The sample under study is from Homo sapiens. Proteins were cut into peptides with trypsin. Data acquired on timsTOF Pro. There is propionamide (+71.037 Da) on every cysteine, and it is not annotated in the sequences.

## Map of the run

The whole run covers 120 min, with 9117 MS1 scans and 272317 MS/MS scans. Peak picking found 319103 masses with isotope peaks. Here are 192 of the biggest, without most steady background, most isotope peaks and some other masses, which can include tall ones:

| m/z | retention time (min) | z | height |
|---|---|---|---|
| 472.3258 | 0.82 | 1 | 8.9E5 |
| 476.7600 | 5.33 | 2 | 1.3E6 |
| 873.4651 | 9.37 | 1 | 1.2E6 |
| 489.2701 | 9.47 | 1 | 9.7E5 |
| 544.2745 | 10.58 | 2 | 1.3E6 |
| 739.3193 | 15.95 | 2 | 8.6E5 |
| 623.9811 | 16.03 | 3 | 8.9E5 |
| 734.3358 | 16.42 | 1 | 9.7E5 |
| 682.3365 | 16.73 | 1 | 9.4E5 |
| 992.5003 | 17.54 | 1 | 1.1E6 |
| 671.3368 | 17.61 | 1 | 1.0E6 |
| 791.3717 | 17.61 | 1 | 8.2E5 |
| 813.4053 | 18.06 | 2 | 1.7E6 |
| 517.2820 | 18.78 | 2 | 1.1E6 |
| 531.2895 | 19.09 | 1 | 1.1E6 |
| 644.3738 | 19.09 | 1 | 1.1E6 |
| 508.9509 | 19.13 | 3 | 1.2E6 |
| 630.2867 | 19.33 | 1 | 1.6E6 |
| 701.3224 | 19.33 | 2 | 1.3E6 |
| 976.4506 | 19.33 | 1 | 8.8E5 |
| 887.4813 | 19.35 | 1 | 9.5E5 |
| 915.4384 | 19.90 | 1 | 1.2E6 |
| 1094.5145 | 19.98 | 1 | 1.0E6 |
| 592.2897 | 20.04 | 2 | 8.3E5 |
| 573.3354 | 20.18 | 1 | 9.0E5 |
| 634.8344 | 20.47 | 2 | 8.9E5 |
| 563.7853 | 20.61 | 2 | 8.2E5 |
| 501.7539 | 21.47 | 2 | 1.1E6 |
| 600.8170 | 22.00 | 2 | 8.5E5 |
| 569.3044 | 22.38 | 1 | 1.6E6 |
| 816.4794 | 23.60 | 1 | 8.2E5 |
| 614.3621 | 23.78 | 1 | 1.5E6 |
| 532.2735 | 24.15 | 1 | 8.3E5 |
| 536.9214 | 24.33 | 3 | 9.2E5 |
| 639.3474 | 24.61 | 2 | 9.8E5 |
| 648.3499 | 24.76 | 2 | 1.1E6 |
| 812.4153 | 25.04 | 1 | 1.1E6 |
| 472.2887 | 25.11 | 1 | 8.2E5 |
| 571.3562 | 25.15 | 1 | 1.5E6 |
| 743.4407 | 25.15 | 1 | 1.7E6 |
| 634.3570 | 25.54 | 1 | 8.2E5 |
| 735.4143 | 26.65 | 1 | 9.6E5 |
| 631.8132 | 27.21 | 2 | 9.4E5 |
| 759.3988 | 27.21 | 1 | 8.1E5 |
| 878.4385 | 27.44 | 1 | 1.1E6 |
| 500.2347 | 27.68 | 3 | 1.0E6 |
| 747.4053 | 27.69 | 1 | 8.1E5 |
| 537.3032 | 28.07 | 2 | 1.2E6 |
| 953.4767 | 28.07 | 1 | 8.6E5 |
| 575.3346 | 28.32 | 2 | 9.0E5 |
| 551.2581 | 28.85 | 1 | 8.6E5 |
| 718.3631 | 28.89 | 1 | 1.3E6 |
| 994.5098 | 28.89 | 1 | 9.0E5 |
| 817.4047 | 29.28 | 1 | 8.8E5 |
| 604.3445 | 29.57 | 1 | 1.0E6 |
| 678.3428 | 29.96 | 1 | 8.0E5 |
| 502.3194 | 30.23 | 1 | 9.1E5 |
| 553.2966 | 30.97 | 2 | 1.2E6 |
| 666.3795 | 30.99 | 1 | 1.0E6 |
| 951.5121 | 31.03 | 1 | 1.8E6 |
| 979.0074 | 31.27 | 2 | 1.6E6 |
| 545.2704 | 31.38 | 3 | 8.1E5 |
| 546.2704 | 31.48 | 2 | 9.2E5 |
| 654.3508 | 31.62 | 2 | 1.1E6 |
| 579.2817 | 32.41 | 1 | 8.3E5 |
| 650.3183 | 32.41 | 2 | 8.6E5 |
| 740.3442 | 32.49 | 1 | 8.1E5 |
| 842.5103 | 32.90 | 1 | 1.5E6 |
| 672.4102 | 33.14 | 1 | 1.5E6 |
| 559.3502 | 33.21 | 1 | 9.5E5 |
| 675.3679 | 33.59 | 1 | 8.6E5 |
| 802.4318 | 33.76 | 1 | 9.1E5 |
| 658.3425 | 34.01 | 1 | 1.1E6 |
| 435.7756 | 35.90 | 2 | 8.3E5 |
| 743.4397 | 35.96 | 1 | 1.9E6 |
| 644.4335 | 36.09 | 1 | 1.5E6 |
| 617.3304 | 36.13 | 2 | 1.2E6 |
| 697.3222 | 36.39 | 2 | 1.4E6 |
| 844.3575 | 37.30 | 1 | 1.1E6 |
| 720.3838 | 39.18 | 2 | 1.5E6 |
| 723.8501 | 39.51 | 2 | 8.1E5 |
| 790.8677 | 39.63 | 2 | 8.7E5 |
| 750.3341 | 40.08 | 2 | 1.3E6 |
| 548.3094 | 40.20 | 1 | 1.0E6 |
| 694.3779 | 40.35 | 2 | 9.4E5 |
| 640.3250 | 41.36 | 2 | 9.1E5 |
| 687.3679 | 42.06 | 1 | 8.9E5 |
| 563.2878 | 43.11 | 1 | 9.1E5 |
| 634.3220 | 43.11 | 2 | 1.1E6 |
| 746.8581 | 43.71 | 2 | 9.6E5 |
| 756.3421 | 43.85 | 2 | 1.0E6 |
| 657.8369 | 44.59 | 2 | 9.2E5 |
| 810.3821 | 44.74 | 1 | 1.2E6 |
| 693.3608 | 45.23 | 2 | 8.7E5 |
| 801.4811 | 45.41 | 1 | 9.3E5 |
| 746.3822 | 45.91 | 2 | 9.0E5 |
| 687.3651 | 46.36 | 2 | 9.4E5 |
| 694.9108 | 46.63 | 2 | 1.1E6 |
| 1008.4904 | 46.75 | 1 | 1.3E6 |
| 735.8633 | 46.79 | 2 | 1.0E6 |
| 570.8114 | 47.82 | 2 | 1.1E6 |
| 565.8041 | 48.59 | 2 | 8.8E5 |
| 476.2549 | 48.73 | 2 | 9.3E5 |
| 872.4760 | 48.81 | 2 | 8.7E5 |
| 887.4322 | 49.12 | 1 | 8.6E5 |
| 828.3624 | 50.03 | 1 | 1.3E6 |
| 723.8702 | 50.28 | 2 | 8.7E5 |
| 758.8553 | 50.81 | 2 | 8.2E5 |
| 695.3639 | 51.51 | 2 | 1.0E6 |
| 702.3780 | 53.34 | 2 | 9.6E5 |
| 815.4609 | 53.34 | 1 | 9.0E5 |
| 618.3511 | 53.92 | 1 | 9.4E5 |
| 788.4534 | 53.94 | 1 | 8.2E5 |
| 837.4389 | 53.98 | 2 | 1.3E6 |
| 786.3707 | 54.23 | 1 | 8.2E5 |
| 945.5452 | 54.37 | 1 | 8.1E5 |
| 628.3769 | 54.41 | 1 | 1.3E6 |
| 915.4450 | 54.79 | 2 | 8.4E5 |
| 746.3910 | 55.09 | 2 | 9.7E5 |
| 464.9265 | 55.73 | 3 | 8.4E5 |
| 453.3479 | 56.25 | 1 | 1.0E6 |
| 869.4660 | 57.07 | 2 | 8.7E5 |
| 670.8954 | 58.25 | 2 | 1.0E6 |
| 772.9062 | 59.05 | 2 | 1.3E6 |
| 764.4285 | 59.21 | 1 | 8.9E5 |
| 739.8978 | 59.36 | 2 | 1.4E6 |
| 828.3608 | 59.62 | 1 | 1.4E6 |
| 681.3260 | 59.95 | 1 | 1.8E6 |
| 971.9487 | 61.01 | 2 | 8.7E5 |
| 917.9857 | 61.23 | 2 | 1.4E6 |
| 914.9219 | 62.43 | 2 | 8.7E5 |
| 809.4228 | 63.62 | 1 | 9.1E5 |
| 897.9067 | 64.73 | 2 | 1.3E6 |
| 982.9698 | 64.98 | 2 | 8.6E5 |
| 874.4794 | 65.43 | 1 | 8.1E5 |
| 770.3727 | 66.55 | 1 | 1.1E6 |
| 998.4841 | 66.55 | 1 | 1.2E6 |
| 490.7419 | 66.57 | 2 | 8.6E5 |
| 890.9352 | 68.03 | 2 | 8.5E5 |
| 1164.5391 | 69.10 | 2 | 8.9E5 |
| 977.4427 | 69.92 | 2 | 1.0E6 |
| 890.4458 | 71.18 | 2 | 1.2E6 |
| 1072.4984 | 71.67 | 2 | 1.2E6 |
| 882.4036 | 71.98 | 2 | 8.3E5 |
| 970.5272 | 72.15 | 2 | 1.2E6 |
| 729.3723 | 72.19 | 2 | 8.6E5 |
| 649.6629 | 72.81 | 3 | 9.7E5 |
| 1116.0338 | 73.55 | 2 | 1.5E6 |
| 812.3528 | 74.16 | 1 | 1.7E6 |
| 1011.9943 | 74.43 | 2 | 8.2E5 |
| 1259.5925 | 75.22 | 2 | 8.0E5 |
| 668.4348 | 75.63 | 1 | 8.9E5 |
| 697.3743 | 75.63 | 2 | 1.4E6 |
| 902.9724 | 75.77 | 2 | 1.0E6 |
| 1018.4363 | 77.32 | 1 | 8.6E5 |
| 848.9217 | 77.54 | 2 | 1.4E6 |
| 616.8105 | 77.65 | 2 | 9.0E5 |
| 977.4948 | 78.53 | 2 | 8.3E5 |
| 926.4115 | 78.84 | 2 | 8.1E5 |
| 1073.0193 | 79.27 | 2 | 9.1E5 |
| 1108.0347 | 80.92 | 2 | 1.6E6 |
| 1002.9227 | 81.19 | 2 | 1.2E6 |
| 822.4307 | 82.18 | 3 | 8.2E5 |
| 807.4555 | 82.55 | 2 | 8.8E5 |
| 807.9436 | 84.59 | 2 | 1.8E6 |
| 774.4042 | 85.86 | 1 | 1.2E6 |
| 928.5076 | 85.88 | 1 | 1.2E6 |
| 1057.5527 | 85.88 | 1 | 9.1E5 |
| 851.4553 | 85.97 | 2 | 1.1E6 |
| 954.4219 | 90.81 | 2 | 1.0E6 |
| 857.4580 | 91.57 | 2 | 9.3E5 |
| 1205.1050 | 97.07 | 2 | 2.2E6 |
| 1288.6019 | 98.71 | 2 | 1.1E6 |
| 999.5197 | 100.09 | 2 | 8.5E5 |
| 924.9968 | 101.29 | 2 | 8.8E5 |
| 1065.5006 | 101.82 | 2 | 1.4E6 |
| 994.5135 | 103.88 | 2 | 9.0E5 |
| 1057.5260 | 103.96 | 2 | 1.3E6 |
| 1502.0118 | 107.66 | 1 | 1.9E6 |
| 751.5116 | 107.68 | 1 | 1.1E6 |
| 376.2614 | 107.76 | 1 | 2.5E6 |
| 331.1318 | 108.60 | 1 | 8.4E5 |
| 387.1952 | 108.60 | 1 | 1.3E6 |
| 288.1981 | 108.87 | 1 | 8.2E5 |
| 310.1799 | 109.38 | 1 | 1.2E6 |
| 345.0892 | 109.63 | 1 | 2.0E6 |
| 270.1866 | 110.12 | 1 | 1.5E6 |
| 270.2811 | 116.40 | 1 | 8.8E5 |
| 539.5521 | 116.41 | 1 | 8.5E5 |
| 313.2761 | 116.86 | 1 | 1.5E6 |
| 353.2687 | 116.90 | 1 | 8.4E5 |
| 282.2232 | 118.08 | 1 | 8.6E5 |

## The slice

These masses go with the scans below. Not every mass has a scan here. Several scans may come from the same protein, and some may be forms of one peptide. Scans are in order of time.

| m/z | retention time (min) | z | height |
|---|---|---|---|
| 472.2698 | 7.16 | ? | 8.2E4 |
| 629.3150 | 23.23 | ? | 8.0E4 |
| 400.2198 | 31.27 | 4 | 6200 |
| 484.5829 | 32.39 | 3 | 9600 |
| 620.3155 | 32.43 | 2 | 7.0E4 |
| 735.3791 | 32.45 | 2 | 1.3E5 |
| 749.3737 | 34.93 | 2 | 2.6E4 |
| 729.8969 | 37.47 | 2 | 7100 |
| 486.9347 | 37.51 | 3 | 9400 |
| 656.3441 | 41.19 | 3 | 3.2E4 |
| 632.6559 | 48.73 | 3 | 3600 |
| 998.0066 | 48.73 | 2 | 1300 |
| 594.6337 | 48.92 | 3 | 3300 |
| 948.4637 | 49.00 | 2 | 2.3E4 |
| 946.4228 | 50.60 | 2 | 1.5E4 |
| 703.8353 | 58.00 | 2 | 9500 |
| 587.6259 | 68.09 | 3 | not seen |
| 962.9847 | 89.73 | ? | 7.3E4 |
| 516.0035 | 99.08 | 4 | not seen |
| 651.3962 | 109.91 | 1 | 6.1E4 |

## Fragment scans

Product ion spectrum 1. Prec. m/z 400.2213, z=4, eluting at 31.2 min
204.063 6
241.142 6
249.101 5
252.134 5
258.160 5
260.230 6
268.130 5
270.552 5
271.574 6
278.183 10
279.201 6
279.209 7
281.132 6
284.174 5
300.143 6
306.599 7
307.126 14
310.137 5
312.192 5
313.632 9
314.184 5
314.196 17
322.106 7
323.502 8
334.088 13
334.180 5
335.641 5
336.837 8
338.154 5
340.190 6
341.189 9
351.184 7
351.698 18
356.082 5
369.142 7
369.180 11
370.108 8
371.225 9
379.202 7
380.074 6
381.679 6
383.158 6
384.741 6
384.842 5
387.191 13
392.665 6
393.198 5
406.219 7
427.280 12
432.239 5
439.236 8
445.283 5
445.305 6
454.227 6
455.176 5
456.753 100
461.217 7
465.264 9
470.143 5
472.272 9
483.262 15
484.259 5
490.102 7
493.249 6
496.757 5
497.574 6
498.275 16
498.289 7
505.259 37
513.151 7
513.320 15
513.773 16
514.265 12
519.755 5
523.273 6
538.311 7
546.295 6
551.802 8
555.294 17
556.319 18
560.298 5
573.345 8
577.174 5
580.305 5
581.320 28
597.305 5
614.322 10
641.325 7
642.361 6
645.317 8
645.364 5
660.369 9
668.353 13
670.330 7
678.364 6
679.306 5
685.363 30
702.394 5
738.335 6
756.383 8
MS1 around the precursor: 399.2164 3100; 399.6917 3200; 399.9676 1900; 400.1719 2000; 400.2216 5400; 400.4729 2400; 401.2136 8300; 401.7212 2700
Annotated peaks:
456.753	y7(2+)
505.259	y8-H2O(2+)
685.363	y5-NH3
351.698	y5(2+)
556.319	y4-NH3
314.196	y2-NH3
668.353	b6-H2O
427.280	y3-NH3
514.265	y8(2+)
614.322	y10(2+)
371.225	b3
472.272	b4
573.345	y4
670.330	y11-NH3(2+)
702.394	y5
455.176	DQ(-nh3)VE internal
Rank 1: IKETVDQ(-nh3)VEELRR
Reliability: 0.65
Lower-ranked matches: anything else (prob. 0.35)
Protein: Cytoplasmic dynein 1 heavy chain 1 (DYNC1H1, Q14204), if the peptide is right

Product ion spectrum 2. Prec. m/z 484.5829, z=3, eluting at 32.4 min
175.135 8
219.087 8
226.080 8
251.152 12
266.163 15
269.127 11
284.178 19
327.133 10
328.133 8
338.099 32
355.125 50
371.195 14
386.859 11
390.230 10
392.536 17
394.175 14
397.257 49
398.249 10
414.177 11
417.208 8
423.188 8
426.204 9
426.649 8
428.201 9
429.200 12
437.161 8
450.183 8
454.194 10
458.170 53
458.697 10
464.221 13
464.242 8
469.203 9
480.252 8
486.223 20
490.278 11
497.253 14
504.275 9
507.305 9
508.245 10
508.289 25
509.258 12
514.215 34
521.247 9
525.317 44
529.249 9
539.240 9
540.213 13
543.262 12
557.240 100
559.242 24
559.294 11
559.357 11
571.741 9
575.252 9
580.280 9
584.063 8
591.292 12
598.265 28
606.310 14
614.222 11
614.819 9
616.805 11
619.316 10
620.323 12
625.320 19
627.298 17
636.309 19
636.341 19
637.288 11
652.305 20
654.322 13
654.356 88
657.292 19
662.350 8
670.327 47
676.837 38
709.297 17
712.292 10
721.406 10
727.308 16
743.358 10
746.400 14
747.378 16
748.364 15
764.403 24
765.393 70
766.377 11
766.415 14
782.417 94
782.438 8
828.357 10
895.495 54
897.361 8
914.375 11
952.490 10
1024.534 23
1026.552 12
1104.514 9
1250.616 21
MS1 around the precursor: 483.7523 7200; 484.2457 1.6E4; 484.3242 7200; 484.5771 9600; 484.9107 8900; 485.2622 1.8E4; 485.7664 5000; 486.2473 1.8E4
Annotated peaks:
557.240	b5
782.417	y6
654.356	y5
765.393	y6-NH3
895.495	y7
458.170	MS(-h2o)QE internal
397.257	y3
670.327	b6
525.317	y4
676.837	y11(2+)
508.289	y4-NH3
764.403	y6-H2O
1024.534	y8
652.305	b6-H2O
636.341	y5-H2O
266.163	y2-H2O
371.195	QEI internal
540.213	b5-NH3
327.133	S(-h2o)QE internal
507.305	y4-H2O
529.249	a5
428.201	b4
Rank 1: VMS(-h2o)QEIQEQLHK
Reliability: 0.70
Lower-ranked matches: VMSQE(-h2o)IQEQLHK (prob. 0.10); anything else (prob. 0.20)
Same sequence; the site is what is uncertain.
Protein: Cytoplasmic dynein 1 heavy chain 1 (DYNC1H1, Q14204), if the peptide is right

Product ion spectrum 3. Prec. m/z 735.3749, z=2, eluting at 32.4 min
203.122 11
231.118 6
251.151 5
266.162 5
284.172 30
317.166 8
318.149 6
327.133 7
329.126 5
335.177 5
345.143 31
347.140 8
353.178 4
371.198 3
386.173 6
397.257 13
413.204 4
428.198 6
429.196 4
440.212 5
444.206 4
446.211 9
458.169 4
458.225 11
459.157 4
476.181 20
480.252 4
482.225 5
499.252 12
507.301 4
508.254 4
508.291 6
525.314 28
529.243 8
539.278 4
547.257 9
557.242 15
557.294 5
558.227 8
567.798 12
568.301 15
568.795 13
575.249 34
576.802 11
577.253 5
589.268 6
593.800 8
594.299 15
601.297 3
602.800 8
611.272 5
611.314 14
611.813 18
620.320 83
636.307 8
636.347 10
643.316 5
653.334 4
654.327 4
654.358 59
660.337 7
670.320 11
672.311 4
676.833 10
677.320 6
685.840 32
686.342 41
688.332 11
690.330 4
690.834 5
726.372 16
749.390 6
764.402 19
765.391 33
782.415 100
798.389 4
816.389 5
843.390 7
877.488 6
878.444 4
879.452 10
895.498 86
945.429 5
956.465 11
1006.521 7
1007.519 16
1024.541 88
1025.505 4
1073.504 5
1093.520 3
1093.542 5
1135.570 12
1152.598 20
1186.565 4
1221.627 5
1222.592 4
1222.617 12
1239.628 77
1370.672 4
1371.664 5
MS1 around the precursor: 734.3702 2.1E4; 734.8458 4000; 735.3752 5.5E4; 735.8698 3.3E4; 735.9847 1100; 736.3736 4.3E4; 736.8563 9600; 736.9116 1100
Annotated peaks:
782.415	y6
1024.541	y8
895.498	y7
620.320	y10(2+)
1239.628	y10
654.358	y5
686.342	y11(2+) 13C
575.249	b5
765.391	y6-NH3
685.840	y11(2+)
345.143	SQE internal
284.172	y2
525.314	y4
1152.598	y9
476.181	MSQE internal
764.402	y6-H2O
611.813	y10-NH3(2+)
1007.519	y8-NH3
726.372	precursor-H2O(2+)
568.301	y9-H2O(2+) 13C
557.242	b5-H2O
611.314	y10-H2O(2+)
397.257	y3
1222.617	y10-NH3
1135.570	y9-NH3
499.252	QEIQ internal
567.798	y9-H2O(2+)
576.802	y9(2+)
688.332	b6
458.225	SQEI internal
203.122	a2
670.320	b6-H2O
676.833	y11-H2O(2+)
636.347	y5-H2O
547.257	a5
446.211	b4
347.140	MSQ internal
558.227	b5-NH3
1006.521	y8-H2O
660.337	a6
508.291	y4-NH3
231.118	b2
318.149	b3
877.488	y7-H2O
677.320	y11-NH3(2+)
428.198	b4-H2O
251.151	LH internal
329.126	MSQ-H2O internal
1221.627	y10-H2O
266.162	y2-H2O
1371.664	y11 13C
1073.504	b9
816.389	b7
945.429	b8
798.389	b7-H2O
1186.565	b10
508.254	EQLH internal
507.301	y4-H2O
1370.672	y11
Rank 1: VMSQEIQEQLHK
Reliability: 0.99
Protein: Cytoplasmic dynein 1 heavy chain 1 (DYNC1H1, Q14204)

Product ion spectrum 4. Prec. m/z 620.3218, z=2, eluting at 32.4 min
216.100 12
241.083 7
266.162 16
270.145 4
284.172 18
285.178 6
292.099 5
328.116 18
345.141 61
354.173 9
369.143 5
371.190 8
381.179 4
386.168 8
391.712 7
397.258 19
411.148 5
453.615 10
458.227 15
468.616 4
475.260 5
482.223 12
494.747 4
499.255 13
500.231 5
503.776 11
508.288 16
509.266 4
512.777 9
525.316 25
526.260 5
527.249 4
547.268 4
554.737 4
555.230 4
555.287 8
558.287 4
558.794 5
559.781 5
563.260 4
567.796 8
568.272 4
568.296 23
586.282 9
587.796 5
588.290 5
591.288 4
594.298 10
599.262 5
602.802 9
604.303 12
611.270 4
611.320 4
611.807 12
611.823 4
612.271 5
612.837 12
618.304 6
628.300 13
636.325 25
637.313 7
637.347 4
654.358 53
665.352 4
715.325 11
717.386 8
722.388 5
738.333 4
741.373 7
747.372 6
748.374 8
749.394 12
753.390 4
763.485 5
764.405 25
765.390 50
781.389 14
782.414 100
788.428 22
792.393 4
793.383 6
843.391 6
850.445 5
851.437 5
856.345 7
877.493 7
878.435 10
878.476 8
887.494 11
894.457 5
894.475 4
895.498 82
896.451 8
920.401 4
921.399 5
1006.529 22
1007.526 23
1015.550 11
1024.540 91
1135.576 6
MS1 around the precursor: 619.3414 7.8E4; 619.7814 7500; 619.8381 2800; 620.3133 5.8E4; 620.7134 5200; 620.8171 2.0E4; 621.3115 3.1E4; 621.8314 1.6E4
Compared with scan 3, the neutral mass is about 230.11 Da lighter. The two peak together, so the shorter may have broken off the longer in the ion source. The peaks in common include that scan's y2, y3, y4, y5, y6, y7 and y8. Moved by the same mass: that scan's b4 to 216.100 (b2 here), b5 to 345.141 (b3 here), b6 to 458.227 (b4 here), b7 to 586.282 (b5 here), b8 to 715.325 (b6 here).
Annotated peaks:
782.414	y6
1024.540	y8
895.498	y7
345.141	b3
654.358	y5
765.390	y6-NH3
525.316	y4
764.405	y6-H2O
568.296	y9-NH3(2+)
1007.526	y8-NH3
1006.529	y8-H2O
397.258	y3
328.116	b3-NH3
284.172	y2
266.162	y2-H2O
508.288	y4-NH3
458.227	b4
499.255	QEIQ internal
216.100	b2
611.807	precursor-NH3(2+)
715.325	b6
503.776	y8-H2O(2+)
586.282	b5
512.777	y8(2+)
371.190	QEI internal
878.476	y7-NH3
567.796	y9-H2O(2+)
386.168	QEQ internal
877.493	y7-H2O
391.712	y6(2+)
1135.576	y9-NH3
843.391	b7
547.268	b9(2+)
558.287	a5
611.823	precursor-H2O(2+) 13C
611.320	precursor-H2O(2+)
568.272	b5-H2O
Rank 1: SQEIQEQLHK
Reliability: 0.99
Protein: Cytoplasmic dynein 1 heavy chain 1 (DYNC1H1, Q14204)

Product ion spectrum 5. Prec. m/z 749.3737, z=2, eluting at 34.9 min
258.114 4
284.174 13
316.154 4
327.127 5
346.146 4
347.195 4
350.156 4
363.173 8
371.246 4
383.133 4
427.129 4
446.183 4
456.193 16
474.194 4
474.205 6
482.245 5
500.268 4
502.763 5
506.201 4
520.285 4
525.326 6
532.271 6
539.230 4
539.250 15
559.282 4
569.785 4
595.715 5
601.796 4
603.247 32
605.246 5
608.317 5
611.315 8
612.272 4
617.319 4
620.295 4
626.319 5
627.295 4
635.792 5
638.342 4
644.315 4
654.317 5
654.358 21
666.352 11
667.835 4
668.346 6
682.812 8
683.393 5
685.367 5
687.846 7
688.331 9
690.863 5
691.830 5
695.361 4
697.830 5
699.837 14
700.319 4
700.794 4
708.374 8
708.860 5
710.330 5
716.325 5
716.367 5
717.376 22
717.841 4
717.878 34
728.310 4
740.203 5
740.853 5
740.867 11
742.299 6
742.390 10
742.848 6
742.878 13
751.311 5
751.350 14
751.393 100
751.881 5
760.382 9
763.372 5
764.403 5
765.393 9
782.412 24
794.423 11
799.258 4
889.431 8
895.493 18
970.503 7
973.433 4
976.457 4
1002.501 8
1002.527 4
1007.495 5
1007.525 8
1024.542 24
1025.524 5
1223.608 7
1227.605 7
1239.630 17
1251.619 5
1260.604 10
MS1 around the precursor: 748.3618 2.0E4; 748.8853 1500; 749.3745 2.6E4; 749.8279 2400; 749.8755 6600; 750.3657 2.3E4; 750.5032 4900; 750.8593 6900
Compared with scan 3, the neutral mass is about 28.00 Da heavier. Recurring here: that scan's y2, y5, y6, y7, y8 and y10. Moved by the same mass: that scan's b3 to 346.146, b4 to 474.205, b5 to 603.247, b6 to 716.325, b8 to 973.433.
Annotated peaks:
603.247	b5
1024.542	y8
782.412	y6
654.358	y5
895.493	y7
1239.630	y10
456.193	b4-H2O
284.174	y2
688.331	a6
765.393	y6-NH3
611.315	y10-H2O(2+)
1007.525	y8-NH3
474.205	b4
716.325	b6
740.853	precursor-NH3(2+)
764.403	y6-H2O
973.433	b8
346.146	b3
Rank 1: (fo)-VMSQEIQEQLHK
Reliability: 0.65
Lower-ranked matches: anything else (prob. 0.35)
Protein: Cytoplasmic dynein 1 heavy chain 1 (DYNC1H1, Q14204), if the peptide is right

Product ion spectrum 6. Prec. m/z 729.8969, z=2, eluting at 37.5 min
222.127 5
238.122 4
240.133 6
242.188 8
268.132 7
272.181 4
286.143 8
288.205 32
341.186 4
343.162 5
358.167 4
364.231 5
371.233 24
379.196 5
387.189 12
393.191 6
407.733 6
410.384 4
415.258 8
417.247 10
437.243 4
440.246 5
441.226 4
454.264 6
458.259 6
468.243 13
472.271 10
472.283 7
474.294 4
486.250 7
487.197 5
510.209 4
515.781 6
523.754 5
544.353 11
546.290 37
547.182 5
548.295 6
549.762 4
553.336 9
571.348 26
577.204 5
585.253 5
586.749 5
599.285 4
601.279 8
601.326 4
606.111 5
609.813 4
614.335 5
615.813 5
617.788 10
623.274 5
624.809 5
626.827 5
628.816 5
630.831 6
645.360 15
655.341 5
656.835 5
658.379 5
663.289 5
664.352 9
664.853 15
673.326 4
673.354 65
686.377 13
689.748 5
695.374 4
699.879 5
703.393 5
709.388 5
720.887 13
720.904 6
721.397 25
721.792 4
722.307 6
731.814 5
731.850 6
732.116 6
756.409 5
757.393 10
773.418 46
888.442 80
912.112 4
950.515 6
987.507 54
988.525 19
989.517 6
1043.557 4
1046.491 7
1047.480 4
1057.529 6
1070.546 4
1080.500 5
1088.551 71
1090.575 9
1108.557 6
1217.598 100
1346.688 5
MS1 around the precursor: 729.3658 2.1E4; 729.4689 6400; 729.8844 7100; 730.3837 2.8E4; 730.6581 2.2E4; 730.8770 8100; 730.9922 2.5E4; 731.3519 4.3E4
Annotated peaks:
1217.598	y10
888.442	y7
1088.551	y9
673.354	y11(2+)
987.507	y8
773.418	y6
546.290	y4
288.205	y2
571.348	b5
371.233	b3
645.360	y5
686.377	b6
720.887	precursor-H2O(2+)
417.247	y3
472.271	b4
553.336	b5-H2O
664.352	y11-H2O(2+)
242.188	b2
454.264	b4-H2O
458.259	KETV internal
658.379	a6
343.162	VDQ internal
1070.546	y9-H2O
Rank 1: IKETVDQVEELR
Reliability: 0.99
Protein: Cytoplasmic dynein 1 heavy chain 1 (DYNC1H1, Q14204)

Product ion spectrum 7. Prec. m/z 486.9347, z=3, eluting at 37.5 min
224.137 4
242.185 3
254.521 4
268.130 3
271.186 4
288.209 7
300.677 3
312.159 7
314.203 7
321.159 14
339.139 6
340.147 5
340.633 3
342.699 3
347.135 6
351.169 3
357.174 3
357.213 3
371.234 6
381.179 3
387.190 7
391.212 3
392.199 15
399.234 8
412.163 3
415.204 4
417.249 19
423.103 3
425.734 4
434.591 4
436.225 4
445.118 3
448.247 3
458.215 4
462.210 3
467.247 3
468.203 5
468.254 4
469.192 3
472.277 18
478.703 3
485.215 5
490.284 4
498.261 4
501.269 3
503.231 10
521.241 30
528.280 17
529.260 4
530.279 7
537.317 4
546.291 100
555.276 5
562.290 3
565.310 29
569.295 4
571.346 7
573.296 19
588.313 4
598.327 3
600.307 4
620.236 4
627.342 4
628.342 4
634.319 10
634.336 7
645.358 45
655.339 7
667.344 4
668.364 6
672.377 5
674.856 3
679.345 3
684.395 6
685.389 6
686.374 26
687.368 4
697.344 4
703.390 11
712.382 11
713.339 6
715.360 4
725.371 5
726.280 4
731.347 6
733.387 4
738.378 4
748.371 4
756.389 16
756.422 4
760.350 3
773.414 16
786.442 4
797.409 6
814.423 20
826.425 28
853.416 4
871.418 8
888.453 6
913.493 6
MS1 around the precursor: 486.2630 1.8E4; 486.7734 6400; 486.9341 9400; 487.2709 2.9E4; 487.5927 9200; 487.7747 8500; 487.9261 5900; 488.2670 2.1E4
Same neutral mass as scan 6, in a different charge state and at about the same time. Recurring here: scan 6's b4, b5, b6, y3, y4, y5, y6 and y7.
Annotated peaks:
546.291	y4
645.358	y5
686.374	b6
814.423	b7
417.249	y3
472.277	b4
528.280	y4-H2O
756.389	y6-NH3
773.414	y6
634.319	b11-NH3(2+)
871.418	y7-NH3
399.234	y3-H2O
571.346	b5
371.234	b3
888.453	y7
797.409	b7-NH3
913.493	b8
668.364	b6-H2O
600.307	y10-H2O(2+)
786.442	a7
529.260	y4-NH3
628.342	y5-NH3
627.342	y5-H2O
448.247	b8-H2O(2+)
242.185	b2
Rank 1: IKETVDQVEELR
Reliability: 0.99
Protein: Cytoplasmic dynein 1 heavy chain 1 (DYNC1H1, Q14204)
Likely also present: IIHSGGFNLEACK, charge 3, m/z 487.25; its peaks: y2 321.159, y3 392.199, y4 521.241, b6 565.310, b7 712.382, y6 748.371, b8 826.425

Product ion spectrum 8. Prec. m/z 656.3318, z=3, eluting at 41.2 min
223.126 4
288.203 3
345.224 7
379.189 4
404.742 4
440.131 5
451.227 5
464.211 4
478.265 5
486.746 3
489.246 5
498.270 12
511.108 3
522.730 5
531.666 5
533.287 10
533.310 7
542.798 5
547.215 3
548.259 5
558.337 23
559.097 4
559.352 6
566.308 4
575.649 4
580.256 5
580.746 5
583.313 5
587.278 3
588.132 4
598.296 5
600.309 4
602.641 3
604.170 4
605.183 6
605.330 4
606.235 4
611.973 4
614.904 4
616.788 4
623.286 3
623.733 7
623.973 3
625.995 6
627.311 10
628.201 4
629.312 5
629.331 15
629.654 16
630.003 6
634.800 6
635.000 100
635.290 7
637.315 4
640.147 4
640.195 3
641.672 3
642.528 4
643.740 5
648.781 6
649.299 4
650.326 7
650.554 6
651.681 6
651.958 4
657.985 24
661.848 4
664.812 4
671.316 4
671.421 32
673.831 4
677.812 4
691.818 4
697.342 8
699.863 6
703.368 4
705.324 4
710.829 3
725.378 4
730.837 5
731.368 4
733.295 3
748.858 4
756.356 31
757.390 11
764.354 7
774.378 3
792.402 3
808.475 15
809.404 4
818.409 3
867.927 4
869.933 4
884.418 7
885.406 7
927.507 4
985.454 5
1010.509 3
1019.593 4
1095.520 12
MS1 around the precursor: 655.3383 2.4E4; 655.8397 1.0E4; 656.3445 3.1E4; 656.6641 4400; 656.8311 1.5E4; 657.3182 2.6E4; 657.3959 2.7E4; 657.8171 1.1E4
Annotated peaks: no ion series assigned
Rank 1: unknown

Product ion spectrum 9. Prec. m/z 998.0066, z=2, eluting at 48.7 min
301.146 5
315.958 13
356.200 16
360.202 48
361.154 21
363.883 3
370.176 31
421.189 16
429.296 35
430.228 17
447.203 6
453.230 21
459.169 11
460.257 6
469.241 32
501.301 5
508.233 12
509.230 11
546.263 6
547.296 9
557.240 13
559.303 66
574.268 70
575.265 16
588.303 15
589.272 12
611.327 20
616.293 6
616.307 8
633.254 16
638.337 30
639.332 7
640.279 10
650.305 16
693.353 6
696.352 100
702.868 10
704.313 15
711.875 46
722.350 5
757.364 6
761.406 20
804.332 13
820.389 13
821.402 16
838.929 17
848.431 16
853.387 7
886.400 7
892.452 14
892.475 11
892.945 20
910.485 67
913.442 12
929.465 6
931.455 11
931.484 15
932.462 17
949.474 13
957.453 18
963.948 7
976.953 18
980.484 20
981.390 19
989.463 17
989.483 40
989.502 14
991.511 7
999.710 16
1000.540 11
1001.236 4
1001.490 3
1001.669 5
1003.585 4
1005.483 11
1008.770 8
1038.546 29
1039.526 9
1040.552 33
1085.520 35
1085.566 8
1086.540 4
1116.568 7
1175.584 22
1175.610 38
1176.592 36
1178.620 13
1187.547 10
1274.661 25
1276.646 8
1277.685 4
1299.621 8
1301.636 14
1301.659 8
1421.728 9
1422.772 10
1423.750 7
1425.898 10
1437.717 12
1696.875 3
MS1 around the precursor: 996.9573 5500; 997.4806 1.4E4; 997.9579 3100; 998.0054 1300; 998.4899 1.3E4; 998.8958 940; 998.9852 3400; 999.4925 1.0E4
Annotated peaks:
696.352	y6
574.268	b5
910.485	y8
559.303	y5
360.202	y3
989.483	precursor-NH3(2+)
1175.610	y10
1085.520	b9
1038.546	y9
1274.661	y11
361.154	SCV internal
957.453	b8
838.929	y14-H2O(2+)
421.189	CVF internal
588.303	y10(2+)
704.313	b6-NH3
557.240	b5-NH3
820.389	b7
892.475	y8-H2O
702.868	y12-NH3(2+)
1421.728	y12
929.465	a8
301.146	b3
Rank 1: VNSCVFVHQTLHQANAR
Reliability: 0.99
Protein: Cytoplasmic dynein 1 heavy chain 1 (DYNC1H1, Q14204)

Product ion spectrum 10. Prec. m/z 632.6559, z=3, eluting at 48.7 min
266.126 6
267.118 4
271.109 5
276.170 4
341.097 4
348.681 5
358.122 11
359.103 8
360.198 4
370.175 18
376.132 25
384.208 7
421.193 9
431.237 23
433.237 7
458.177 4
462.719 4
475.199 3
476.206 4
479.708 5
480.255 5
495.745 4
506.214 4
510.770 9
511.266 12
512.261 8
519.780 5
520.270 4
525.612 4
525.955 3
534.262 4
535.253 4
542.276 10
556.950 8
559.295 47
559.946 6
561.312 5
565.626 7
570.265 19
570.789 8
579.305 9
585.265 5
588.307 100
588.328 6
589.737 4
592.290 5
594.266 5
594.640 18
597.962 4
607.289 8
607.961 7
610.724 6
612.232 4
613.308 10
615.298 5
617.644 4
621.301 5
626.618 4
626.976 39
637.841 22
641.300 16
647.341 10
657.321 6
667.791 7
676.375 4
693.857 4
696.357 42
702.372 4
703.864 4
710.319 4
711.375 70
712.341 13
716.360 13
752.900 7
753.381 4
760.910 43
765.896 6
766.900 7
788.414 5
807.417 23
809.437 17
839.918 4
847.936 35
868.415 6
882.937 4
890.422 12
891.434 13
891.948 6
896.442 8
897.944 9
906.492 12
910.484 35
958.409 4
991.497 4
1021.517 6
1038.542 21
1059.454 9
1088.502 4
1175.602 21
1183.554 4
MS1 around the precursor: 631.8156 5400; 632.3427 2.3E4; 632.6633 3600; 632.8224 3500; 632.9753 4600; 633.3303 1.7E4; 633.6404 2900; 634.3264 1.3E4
Against scan 9, this peptide measures about 99.05 Da lighter. The peaks in common include scan 9's y3, y5, y6, y8, y9, y10 and y10(2+).
Annotated peaks:
588.307	y10(2+)
711.375	y12(2+)
559.295	y5
760.910	y13(2+)
696.357	y6
626.976	precursor-NH3(3+)
910.484	y8
847.936	y14(2+)
376.132	b3
431.237	y4
637.841	y11(2+)
1038.542	y9
1175.602	y10
809.437	y7
891.434	y15(2+)
511.266	y9-NH3(2+)
358.122	b3-H2O
542.276	y5-NH3
510.770	y9-H2O(2+)
579.305	y10-H2O(2+)
421.193	b7-NH3(2+)
512.261	FVHQ internal
359.103	b3-NH3
565.626	y14(3+)
1021.517	y9-NH3
266.126	HQ internal
519.780	y9(2+)
480.255	HQTL internal
348.681	y6(2+)
592.290	b10-NH3(2+)
702.372	y12-H2O(2+)
458.177	b4-NH3
360.198	y3
535.253	b9-H2O(2+)
882.937	y15-NH3(2+)
1183.554	b10-NH3
475.199	b4
Rank 1: NSCVFVHQTLHQANAR
Reliability: 0.99
Protein: Cytoplasmic dynein 1 heavy chain 1 (DYNC1H1, Q14204)

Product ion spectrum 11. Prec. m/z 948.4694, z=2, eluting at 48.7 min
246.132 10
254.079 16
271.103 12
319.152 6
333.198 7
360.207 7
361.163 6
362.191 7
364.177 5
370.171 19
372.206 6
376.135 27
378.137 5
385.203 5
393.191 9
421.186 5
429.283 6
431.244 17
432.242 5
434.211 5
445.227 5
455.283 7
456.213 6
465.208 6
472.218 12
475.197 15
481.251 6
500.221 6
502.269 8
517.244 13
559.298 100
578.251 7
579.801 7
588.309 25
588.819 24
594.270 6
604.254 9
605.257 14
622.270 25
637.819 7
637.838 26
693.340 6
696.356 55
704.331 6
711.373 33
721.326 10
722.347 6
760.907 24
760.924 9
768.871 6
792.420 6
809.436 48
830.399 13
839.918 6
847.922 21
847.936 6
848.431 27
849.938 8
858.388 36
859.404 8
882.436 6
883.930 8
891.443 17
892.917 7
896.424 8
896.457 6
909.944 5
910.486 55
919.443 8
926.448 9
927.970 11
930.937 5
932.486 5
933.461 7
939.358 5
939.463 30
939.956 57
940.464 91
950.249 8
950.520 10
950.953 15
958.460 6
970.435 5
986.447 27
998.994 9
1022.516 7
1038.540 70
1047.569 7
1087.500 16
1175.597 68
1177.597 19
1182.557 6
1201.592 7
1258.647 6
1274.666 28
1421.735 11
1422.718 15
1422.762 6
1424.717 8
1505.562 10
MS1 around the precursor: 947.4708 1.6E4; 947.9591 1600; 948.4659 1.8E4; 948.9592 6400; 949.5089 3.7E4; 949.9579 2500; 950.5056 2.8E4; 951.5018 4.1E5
The same neutral mass as scan 10, at another charge and at about the same time. The peaks in common include that scan's y9, y10, y10(2+), y11(2+), y12(2+), y13(2+), y14(2+) and y15(2+).
Annotated peaks:
559.298	y5
940.464	precursor-NH3(2+) 13C
1038.540	y9
1175.597	y10
939.956	precursor-NH3(2+)
910.486	y8
696.356	y6
809.436	y7
858.388	b7
711.373	y12(2+)
939.463	precursor-H2O(2+)
1274.666	y11
376.135	b3
986.447	b8
637.838	y11(2+)
588.309	y10(2+)
622.270	b5
760.907	y13(2+)
431.244	y4
891.443	y15(2+)
1087.500	b9
475.197	b4
830.399	a7
1421.735	y12
721.326	b6
604.254	b5-H2O
579.801	y10-NH3(2+)
768.871	b13(2+)
792.420	y7-NH3
958.460	a8
594.270	a5
1182.557	b10-H2O
693.340	a6
847.936	y14(2+)
882.436	y15-H2O(2+)
Rank 1: NSCVFVHQTLHQANAR
Reliability: 0.99
Protein: Cytoplasmic dynein 1 heavy chain 1 (DYNC1H1, Q14204)

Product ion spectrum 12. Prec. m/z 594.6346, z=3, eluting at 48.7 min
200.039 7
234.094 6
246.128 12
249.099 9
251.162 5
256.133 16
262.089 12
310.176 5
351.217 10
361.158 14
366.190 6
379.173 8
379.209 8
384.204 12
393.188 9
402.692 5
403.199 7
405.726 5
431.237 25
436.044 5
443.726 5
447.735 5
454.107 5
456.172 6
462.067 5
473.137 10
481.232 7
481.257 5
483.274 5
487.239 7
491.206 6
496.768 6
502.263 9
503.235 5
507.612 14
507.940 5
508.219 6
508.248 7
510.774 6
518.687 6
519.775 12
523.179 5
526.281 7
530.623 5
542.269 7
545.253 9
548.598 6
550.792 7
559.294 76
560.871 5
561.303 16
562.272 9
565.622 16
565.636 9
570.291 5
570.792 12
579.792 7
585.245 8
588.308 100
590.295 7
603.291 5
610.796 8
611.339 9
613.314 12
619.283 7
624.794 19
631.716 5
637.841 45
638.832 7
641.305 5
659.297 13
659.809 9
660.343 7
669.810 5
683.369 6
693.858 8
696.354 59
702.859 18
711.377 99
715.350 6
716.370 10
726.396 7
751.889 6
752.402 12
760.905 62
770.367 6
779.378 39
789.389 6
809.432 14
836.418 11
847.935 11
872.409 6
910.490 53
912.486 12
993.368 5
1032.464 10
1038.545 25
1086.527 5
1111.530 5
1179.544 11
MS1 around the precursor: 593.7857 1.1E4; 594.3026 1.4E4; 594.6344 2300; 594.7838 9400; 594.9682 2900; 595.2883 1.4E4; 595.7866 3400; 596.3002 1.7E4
Compared with scan 11, this peptide measures about 114.04 Da lighter. Recurring here: that scan's y7, y8, y9, y10(2+), y11(2+), y12(2+), y13(2+) and y14(2+). Shifted by that mass: that scan's b3 to 262.089 (b2 here), b4 to 361.158 (b3 here), b5 to 508.219 (b4 here), b8 to 872.409 (b7 here).
Annotated peaks:
588.308	y10(2+)
711.377	y12(2+)
559.294	y5
760.905	y13(2+)
696.354	y6
910.490	y8
637.841	y11(2+)
1038.545	y9
431.237	y4
702.859	b12-H2O(2+)
565.622	y14(3+)
507.612	y13(3+)
361.158	b3
809.432	y7
519.775	y9(2+)
262.089	b2
384.204	FVH internal
752.402	y13-NH3(2+)
847.935	y14(2+)
379.209	LHQ internal
579.792	y10-NH3(2+)
542.269	y5-NH3
487.239	b8(2+)
234.094	a2
872.409	b7
510.774	y9-H2O(2+)
751.889	y13-H2O(2+)
508.219	b4
603.291	b10-H2O(2+)
483.274	VFVH internal
1086.527	b9
Rank 1: SCVFVHQTLHQANAR
Reliability: 0.99
Protein: Cytoplasmic dynein 1 heavy chain 1 (DYNC1H1, Q14204)

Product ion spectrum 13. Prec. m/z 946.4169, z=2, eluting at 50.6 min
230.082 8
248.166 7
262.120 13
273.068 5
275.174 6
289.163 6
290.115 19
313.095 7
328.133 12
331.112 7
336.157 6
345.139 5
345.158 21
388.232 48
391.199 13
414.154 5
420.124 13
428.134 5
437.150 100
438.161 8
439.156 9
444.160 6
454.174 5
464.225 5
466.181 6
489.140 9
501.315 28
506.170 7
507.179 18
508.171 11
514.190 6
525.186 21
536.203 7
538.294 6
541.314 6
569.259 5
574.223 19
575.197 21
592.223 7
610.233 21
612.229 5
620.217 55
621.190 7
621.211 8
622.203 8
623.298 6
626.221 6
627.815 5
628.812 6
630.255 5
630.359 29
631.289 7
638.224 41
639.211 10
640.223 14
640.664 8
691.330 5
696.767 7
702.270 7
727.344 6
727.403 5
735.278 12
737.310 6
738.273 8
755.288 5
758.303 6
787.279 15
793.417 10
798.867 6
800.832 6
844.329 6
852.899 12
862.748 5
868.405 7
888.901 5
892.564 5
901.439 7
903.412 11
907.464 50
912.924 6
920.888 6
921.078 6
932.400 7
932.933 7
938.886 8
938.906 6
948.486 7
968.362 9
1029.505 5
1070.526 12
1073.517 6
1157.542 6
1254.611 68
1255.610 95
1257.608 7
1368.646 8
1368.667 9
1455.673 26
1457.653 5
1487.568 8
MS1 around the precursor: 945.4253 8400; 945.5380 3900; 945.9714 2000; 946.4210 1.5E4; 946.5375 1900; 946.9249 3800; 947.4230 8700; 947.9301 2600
Annotated peaks:
437.150	b3
1255.610	y10 13C
1254.611	y10
620.217	b5-H2O
907.464	y7
388.232	y3
638.224	b5
630.359	y5
501.315	y4
1455.673	y12
610.233	a5
420.124	b3-NH3
1070.526	y8
735.278	b6
793.417	y6
1487.568	b12-NH3
1368.646	y11
621.190	b5-NH3
506.170	b4-H2O
289.163	y2
627.815	y10(2+)
Rank 1: (fo)-NYMSNPSYNYEIVNR
Reliability: 0.80
Lower-ranked matches: anything else (prob. 0.20)
Protein: Cytoplasmic dynein 1 heavy chain 1 (DYNC1H1, Q14204), if the peptide is right

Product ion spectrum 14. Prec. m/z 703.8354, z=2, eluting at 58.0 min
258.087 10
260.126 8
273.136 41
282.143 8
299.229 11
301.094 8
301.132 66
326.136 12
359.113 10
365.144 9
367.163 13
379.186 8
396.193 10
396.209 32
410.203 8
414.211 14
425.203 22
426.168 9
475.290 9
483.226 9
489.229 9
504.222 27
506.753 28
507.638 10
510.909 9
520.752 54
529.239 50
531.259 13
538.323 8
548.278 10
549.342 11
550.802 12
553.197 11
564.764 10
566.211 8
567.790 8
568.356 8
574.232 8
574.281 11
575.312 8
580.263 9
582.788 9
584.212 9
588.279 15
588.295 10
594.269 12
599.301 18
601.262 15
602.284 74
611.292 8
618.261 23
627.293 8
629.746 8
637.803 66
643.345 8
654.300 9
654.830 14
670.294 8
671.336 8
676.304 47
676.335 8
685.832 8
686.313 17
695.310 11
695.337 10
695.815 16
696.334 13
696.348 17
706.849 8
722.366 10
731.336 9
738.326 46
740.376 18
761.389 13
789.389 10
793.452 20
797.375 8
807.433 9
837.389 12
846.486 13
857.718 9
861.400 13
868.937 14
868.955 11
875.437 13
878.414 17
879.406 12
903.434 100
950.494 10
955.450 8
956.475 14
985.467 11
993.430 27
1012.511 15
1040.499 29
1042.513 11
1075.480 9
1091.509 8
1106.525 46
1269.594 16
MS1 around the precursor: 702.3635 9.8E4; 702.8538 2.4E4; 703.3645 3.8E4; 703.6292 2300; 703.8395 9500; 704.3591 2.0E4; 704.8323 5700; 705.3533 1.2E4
Annotated peaks:
903.434	b7
602.284	b9(2+)
637.803	b10(2+)
301.132	b2
520.752	b8(2+)
529.239	b4
676.304	b5
1106.525	y9
273.136	a2
396.209	b3-H2O
1040.499	b8
993.430	y8
504.222	y4
618.261	y5
878.414	y7
695.815	precursor-NH3(2+) 13C
1269.594	y10
414.211	b3
875.437	a7
367.163	y3
861.400	y7-NH3
695.310	precursor-NH3(2+)
789.389	b6
731.336	y6
Rank 1: HYLDFINHYAN
Reliability: 0.99
Protein: Cytoplasmic dynein 1 heavy chain 1 (DYNC1H1, Q14204)

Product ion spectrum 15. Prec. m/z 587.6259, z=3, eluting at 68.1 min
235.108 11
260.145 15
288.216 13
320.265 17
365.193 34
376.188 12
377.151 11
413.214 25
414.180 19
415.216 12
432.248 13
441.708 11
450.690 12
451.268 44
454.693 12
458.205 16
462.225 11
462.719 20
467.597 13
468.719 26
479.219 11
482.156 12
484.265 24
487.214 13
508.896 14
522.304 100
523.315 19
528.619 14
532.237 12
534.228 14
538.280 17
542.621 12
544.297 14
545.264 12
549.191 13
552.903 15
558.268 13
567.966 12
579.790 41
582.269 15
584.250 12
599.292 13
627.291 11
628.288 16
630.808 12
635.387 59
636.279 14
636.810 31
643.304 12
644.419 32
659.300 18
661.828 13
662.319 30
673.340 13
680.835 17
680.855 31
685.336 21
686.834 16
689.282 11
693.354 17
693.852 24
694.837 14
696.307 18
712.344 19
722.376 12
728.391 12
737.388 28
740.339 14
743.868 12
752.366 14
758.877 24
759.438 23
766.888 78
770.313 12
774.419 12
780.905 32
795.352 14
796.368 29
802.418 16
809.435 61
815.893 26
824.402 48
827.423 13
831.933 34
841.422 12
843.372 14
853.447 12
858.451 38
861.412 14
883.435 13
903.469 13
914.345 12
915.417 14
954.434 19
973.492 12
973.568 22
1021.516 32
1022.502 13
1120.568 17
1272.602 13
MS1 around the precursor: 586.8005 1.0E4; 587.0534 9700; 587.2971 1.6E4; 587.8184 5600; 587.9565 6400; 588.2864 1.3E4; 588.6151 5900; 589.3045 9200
Annotated peaks:
766.888	y12(2+)
824.402	y13(2+)
579.790	y9(2+)
858.451	y7
365.193	INH internal
1021.516	y8
636.810	y10(2+)
815.893	y13-NH3(2+)
413.214	y3
693.852	y11(2+) 13C
414.180	FHE internal
693.354	y11(2+)
841.422	y7-NH3
376.188	b3
Rank 1: LDFINHYANLFHEK
Reliability: 0.90
Protein: Cytoplasmic dynein 1 heavy chain 1 (DYNC1H1, Q14204)

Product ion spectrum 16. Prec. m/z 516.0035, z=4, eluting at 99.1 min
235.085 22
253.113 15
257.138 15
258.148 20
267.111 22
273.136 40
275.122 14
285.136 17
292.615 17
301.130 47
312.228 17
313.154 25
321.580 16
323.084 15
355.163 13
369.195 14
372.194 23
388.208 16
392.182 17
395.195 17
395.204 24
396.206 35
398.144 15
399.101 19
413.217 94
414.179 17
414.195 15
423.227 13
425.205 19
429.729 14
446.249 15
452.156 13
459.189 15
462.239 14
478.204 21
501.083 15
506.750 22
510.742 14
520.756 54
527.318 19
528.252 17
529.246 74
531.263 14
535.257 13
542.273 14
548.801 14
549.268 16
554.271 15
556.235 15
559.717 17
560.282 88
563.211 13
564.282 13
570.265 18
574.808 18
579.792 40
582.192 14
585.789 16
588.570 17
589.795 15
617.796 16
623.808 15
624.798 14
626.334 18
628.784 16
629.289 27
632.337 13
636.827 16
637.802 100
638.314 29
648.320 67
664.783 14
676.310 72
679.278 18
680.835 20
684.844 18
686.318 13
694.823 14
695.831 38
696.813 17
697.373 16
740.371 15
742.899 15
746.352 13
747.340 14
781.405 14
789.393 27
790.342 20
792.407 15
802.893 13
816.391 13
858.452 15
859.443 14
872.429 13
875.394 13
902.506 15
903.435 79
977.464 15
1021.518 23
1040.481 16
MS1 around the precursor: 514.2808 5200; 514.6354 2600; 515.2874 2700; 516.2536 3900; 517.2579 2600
Compared with scan 15, this peptide measures about 300.13 Da heavier. Shared peaks include that scan's y3, y7, y8 and y9(2+). Moved by the same mass: scan 15's b3 to 676.310 (b5 here).
Annotated peaks:
637.802	b10(2+)
413.217	y3
560.282	y4
903.435	b7
529.246	b4
676.310	b5
648.320	a5
520.756	b8(2+)
301.130	b2
579.792	y9(2+)
273.136	a2
396.206	b3-H2O
629.289	b10-NH3(2+)
789.393	b6
395.204	b6(2+)
1021.518	y8
267.111	HE internal
258.148	y2-H2O
684.844	y11-NH3(2+)
285.136	FH internal
392.182	YLD internal
414.179	FHE internal
1040.481	b8
257.138	FH-CO internal
858.452	y7
542.273	y4-H2O
429.729	y7(2+)
462.239	YANL internal
694.823	b11(2+)
872.429	y14-NH3(2+)
816.391	b13-NH3(2+)
686.318	b11-NH3(2+)
Rank 1: HYLDFINHYANLFHEK
Reliability: 0.99
Protein: Cytoplasmic dynein 1 heavy chain 1 (DYNC1H1, Q14204)

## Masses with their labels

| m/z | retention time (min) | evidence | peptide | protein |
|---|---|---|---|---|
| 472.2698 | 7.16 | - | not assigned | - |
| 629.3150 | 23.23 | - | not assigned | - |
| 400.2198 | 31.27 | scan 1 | IKETVDQ(-nh3)VEELRR (uncertain) | DYNC1H1, if the peptide is right |
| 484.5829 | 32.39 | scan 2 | VMS(-h2o)QEIQEQLHK (uncertain) | DYNC1H1, if the peptide is right |
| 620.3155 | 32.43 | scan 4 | SQEIQEQLHK | DYNC1H1 |
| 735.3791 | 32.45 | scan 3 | VMSQEIQEQLHK | DYNC1H1 |
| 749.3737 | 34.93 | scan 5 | (fo)-VMSQEIQEQLHK (uncertain) | DYNC1H1, if the peptide is right |
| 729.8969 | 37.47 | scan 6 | IKETVDQVEELR | DYNC1H1 |
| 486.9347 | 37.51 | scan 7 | IKETVDQVEELR | DYNC1H1 |
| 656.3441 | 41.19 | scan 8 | not assigned | - |
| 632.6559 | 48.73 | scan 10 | NSCVFVHQTLHQANAR | DYNC1H1 |
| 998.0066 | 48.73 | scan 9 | VNSCVFVHQTLHQANAR | DYNC1H1 |
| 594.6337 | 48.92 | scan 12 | SCVFVHQTLHQANAR | DYNC1H1 |
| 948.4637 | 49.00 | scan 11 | NSCVFVHQTLHQANAR | DYNC1H1 |
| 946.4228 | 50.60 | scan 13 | (fo)-NYMSNPSYNYEIVNR (uncertain) | DYNC1H1, if the peptide is right |
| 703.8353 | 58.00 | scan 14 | HYLDFINHYAN | DYNC1H1 |
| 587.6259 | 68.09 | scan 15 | LDFINHYANLFHEK | DYNC1H1 |
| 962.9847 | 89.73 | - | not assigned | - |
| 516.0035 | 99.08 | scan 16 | HYLDFINHYANLFHEK | DYNC1H1 |
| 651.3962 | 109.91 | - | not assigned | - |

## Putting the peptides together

- Scans 3, 4, 6, 7, 9, 10, 11, 12, 14, 15 and 16: 9 peptides of Cytoplasmic dynein 1 heavy chain 1 (DYNC1H1, Q14204). These scans cover residues 3144-3160, 3175-3190, 3208-3219 and 3255-3266 of its 4646 residues. Scans 1, 2, 5 and 13 may belong here too.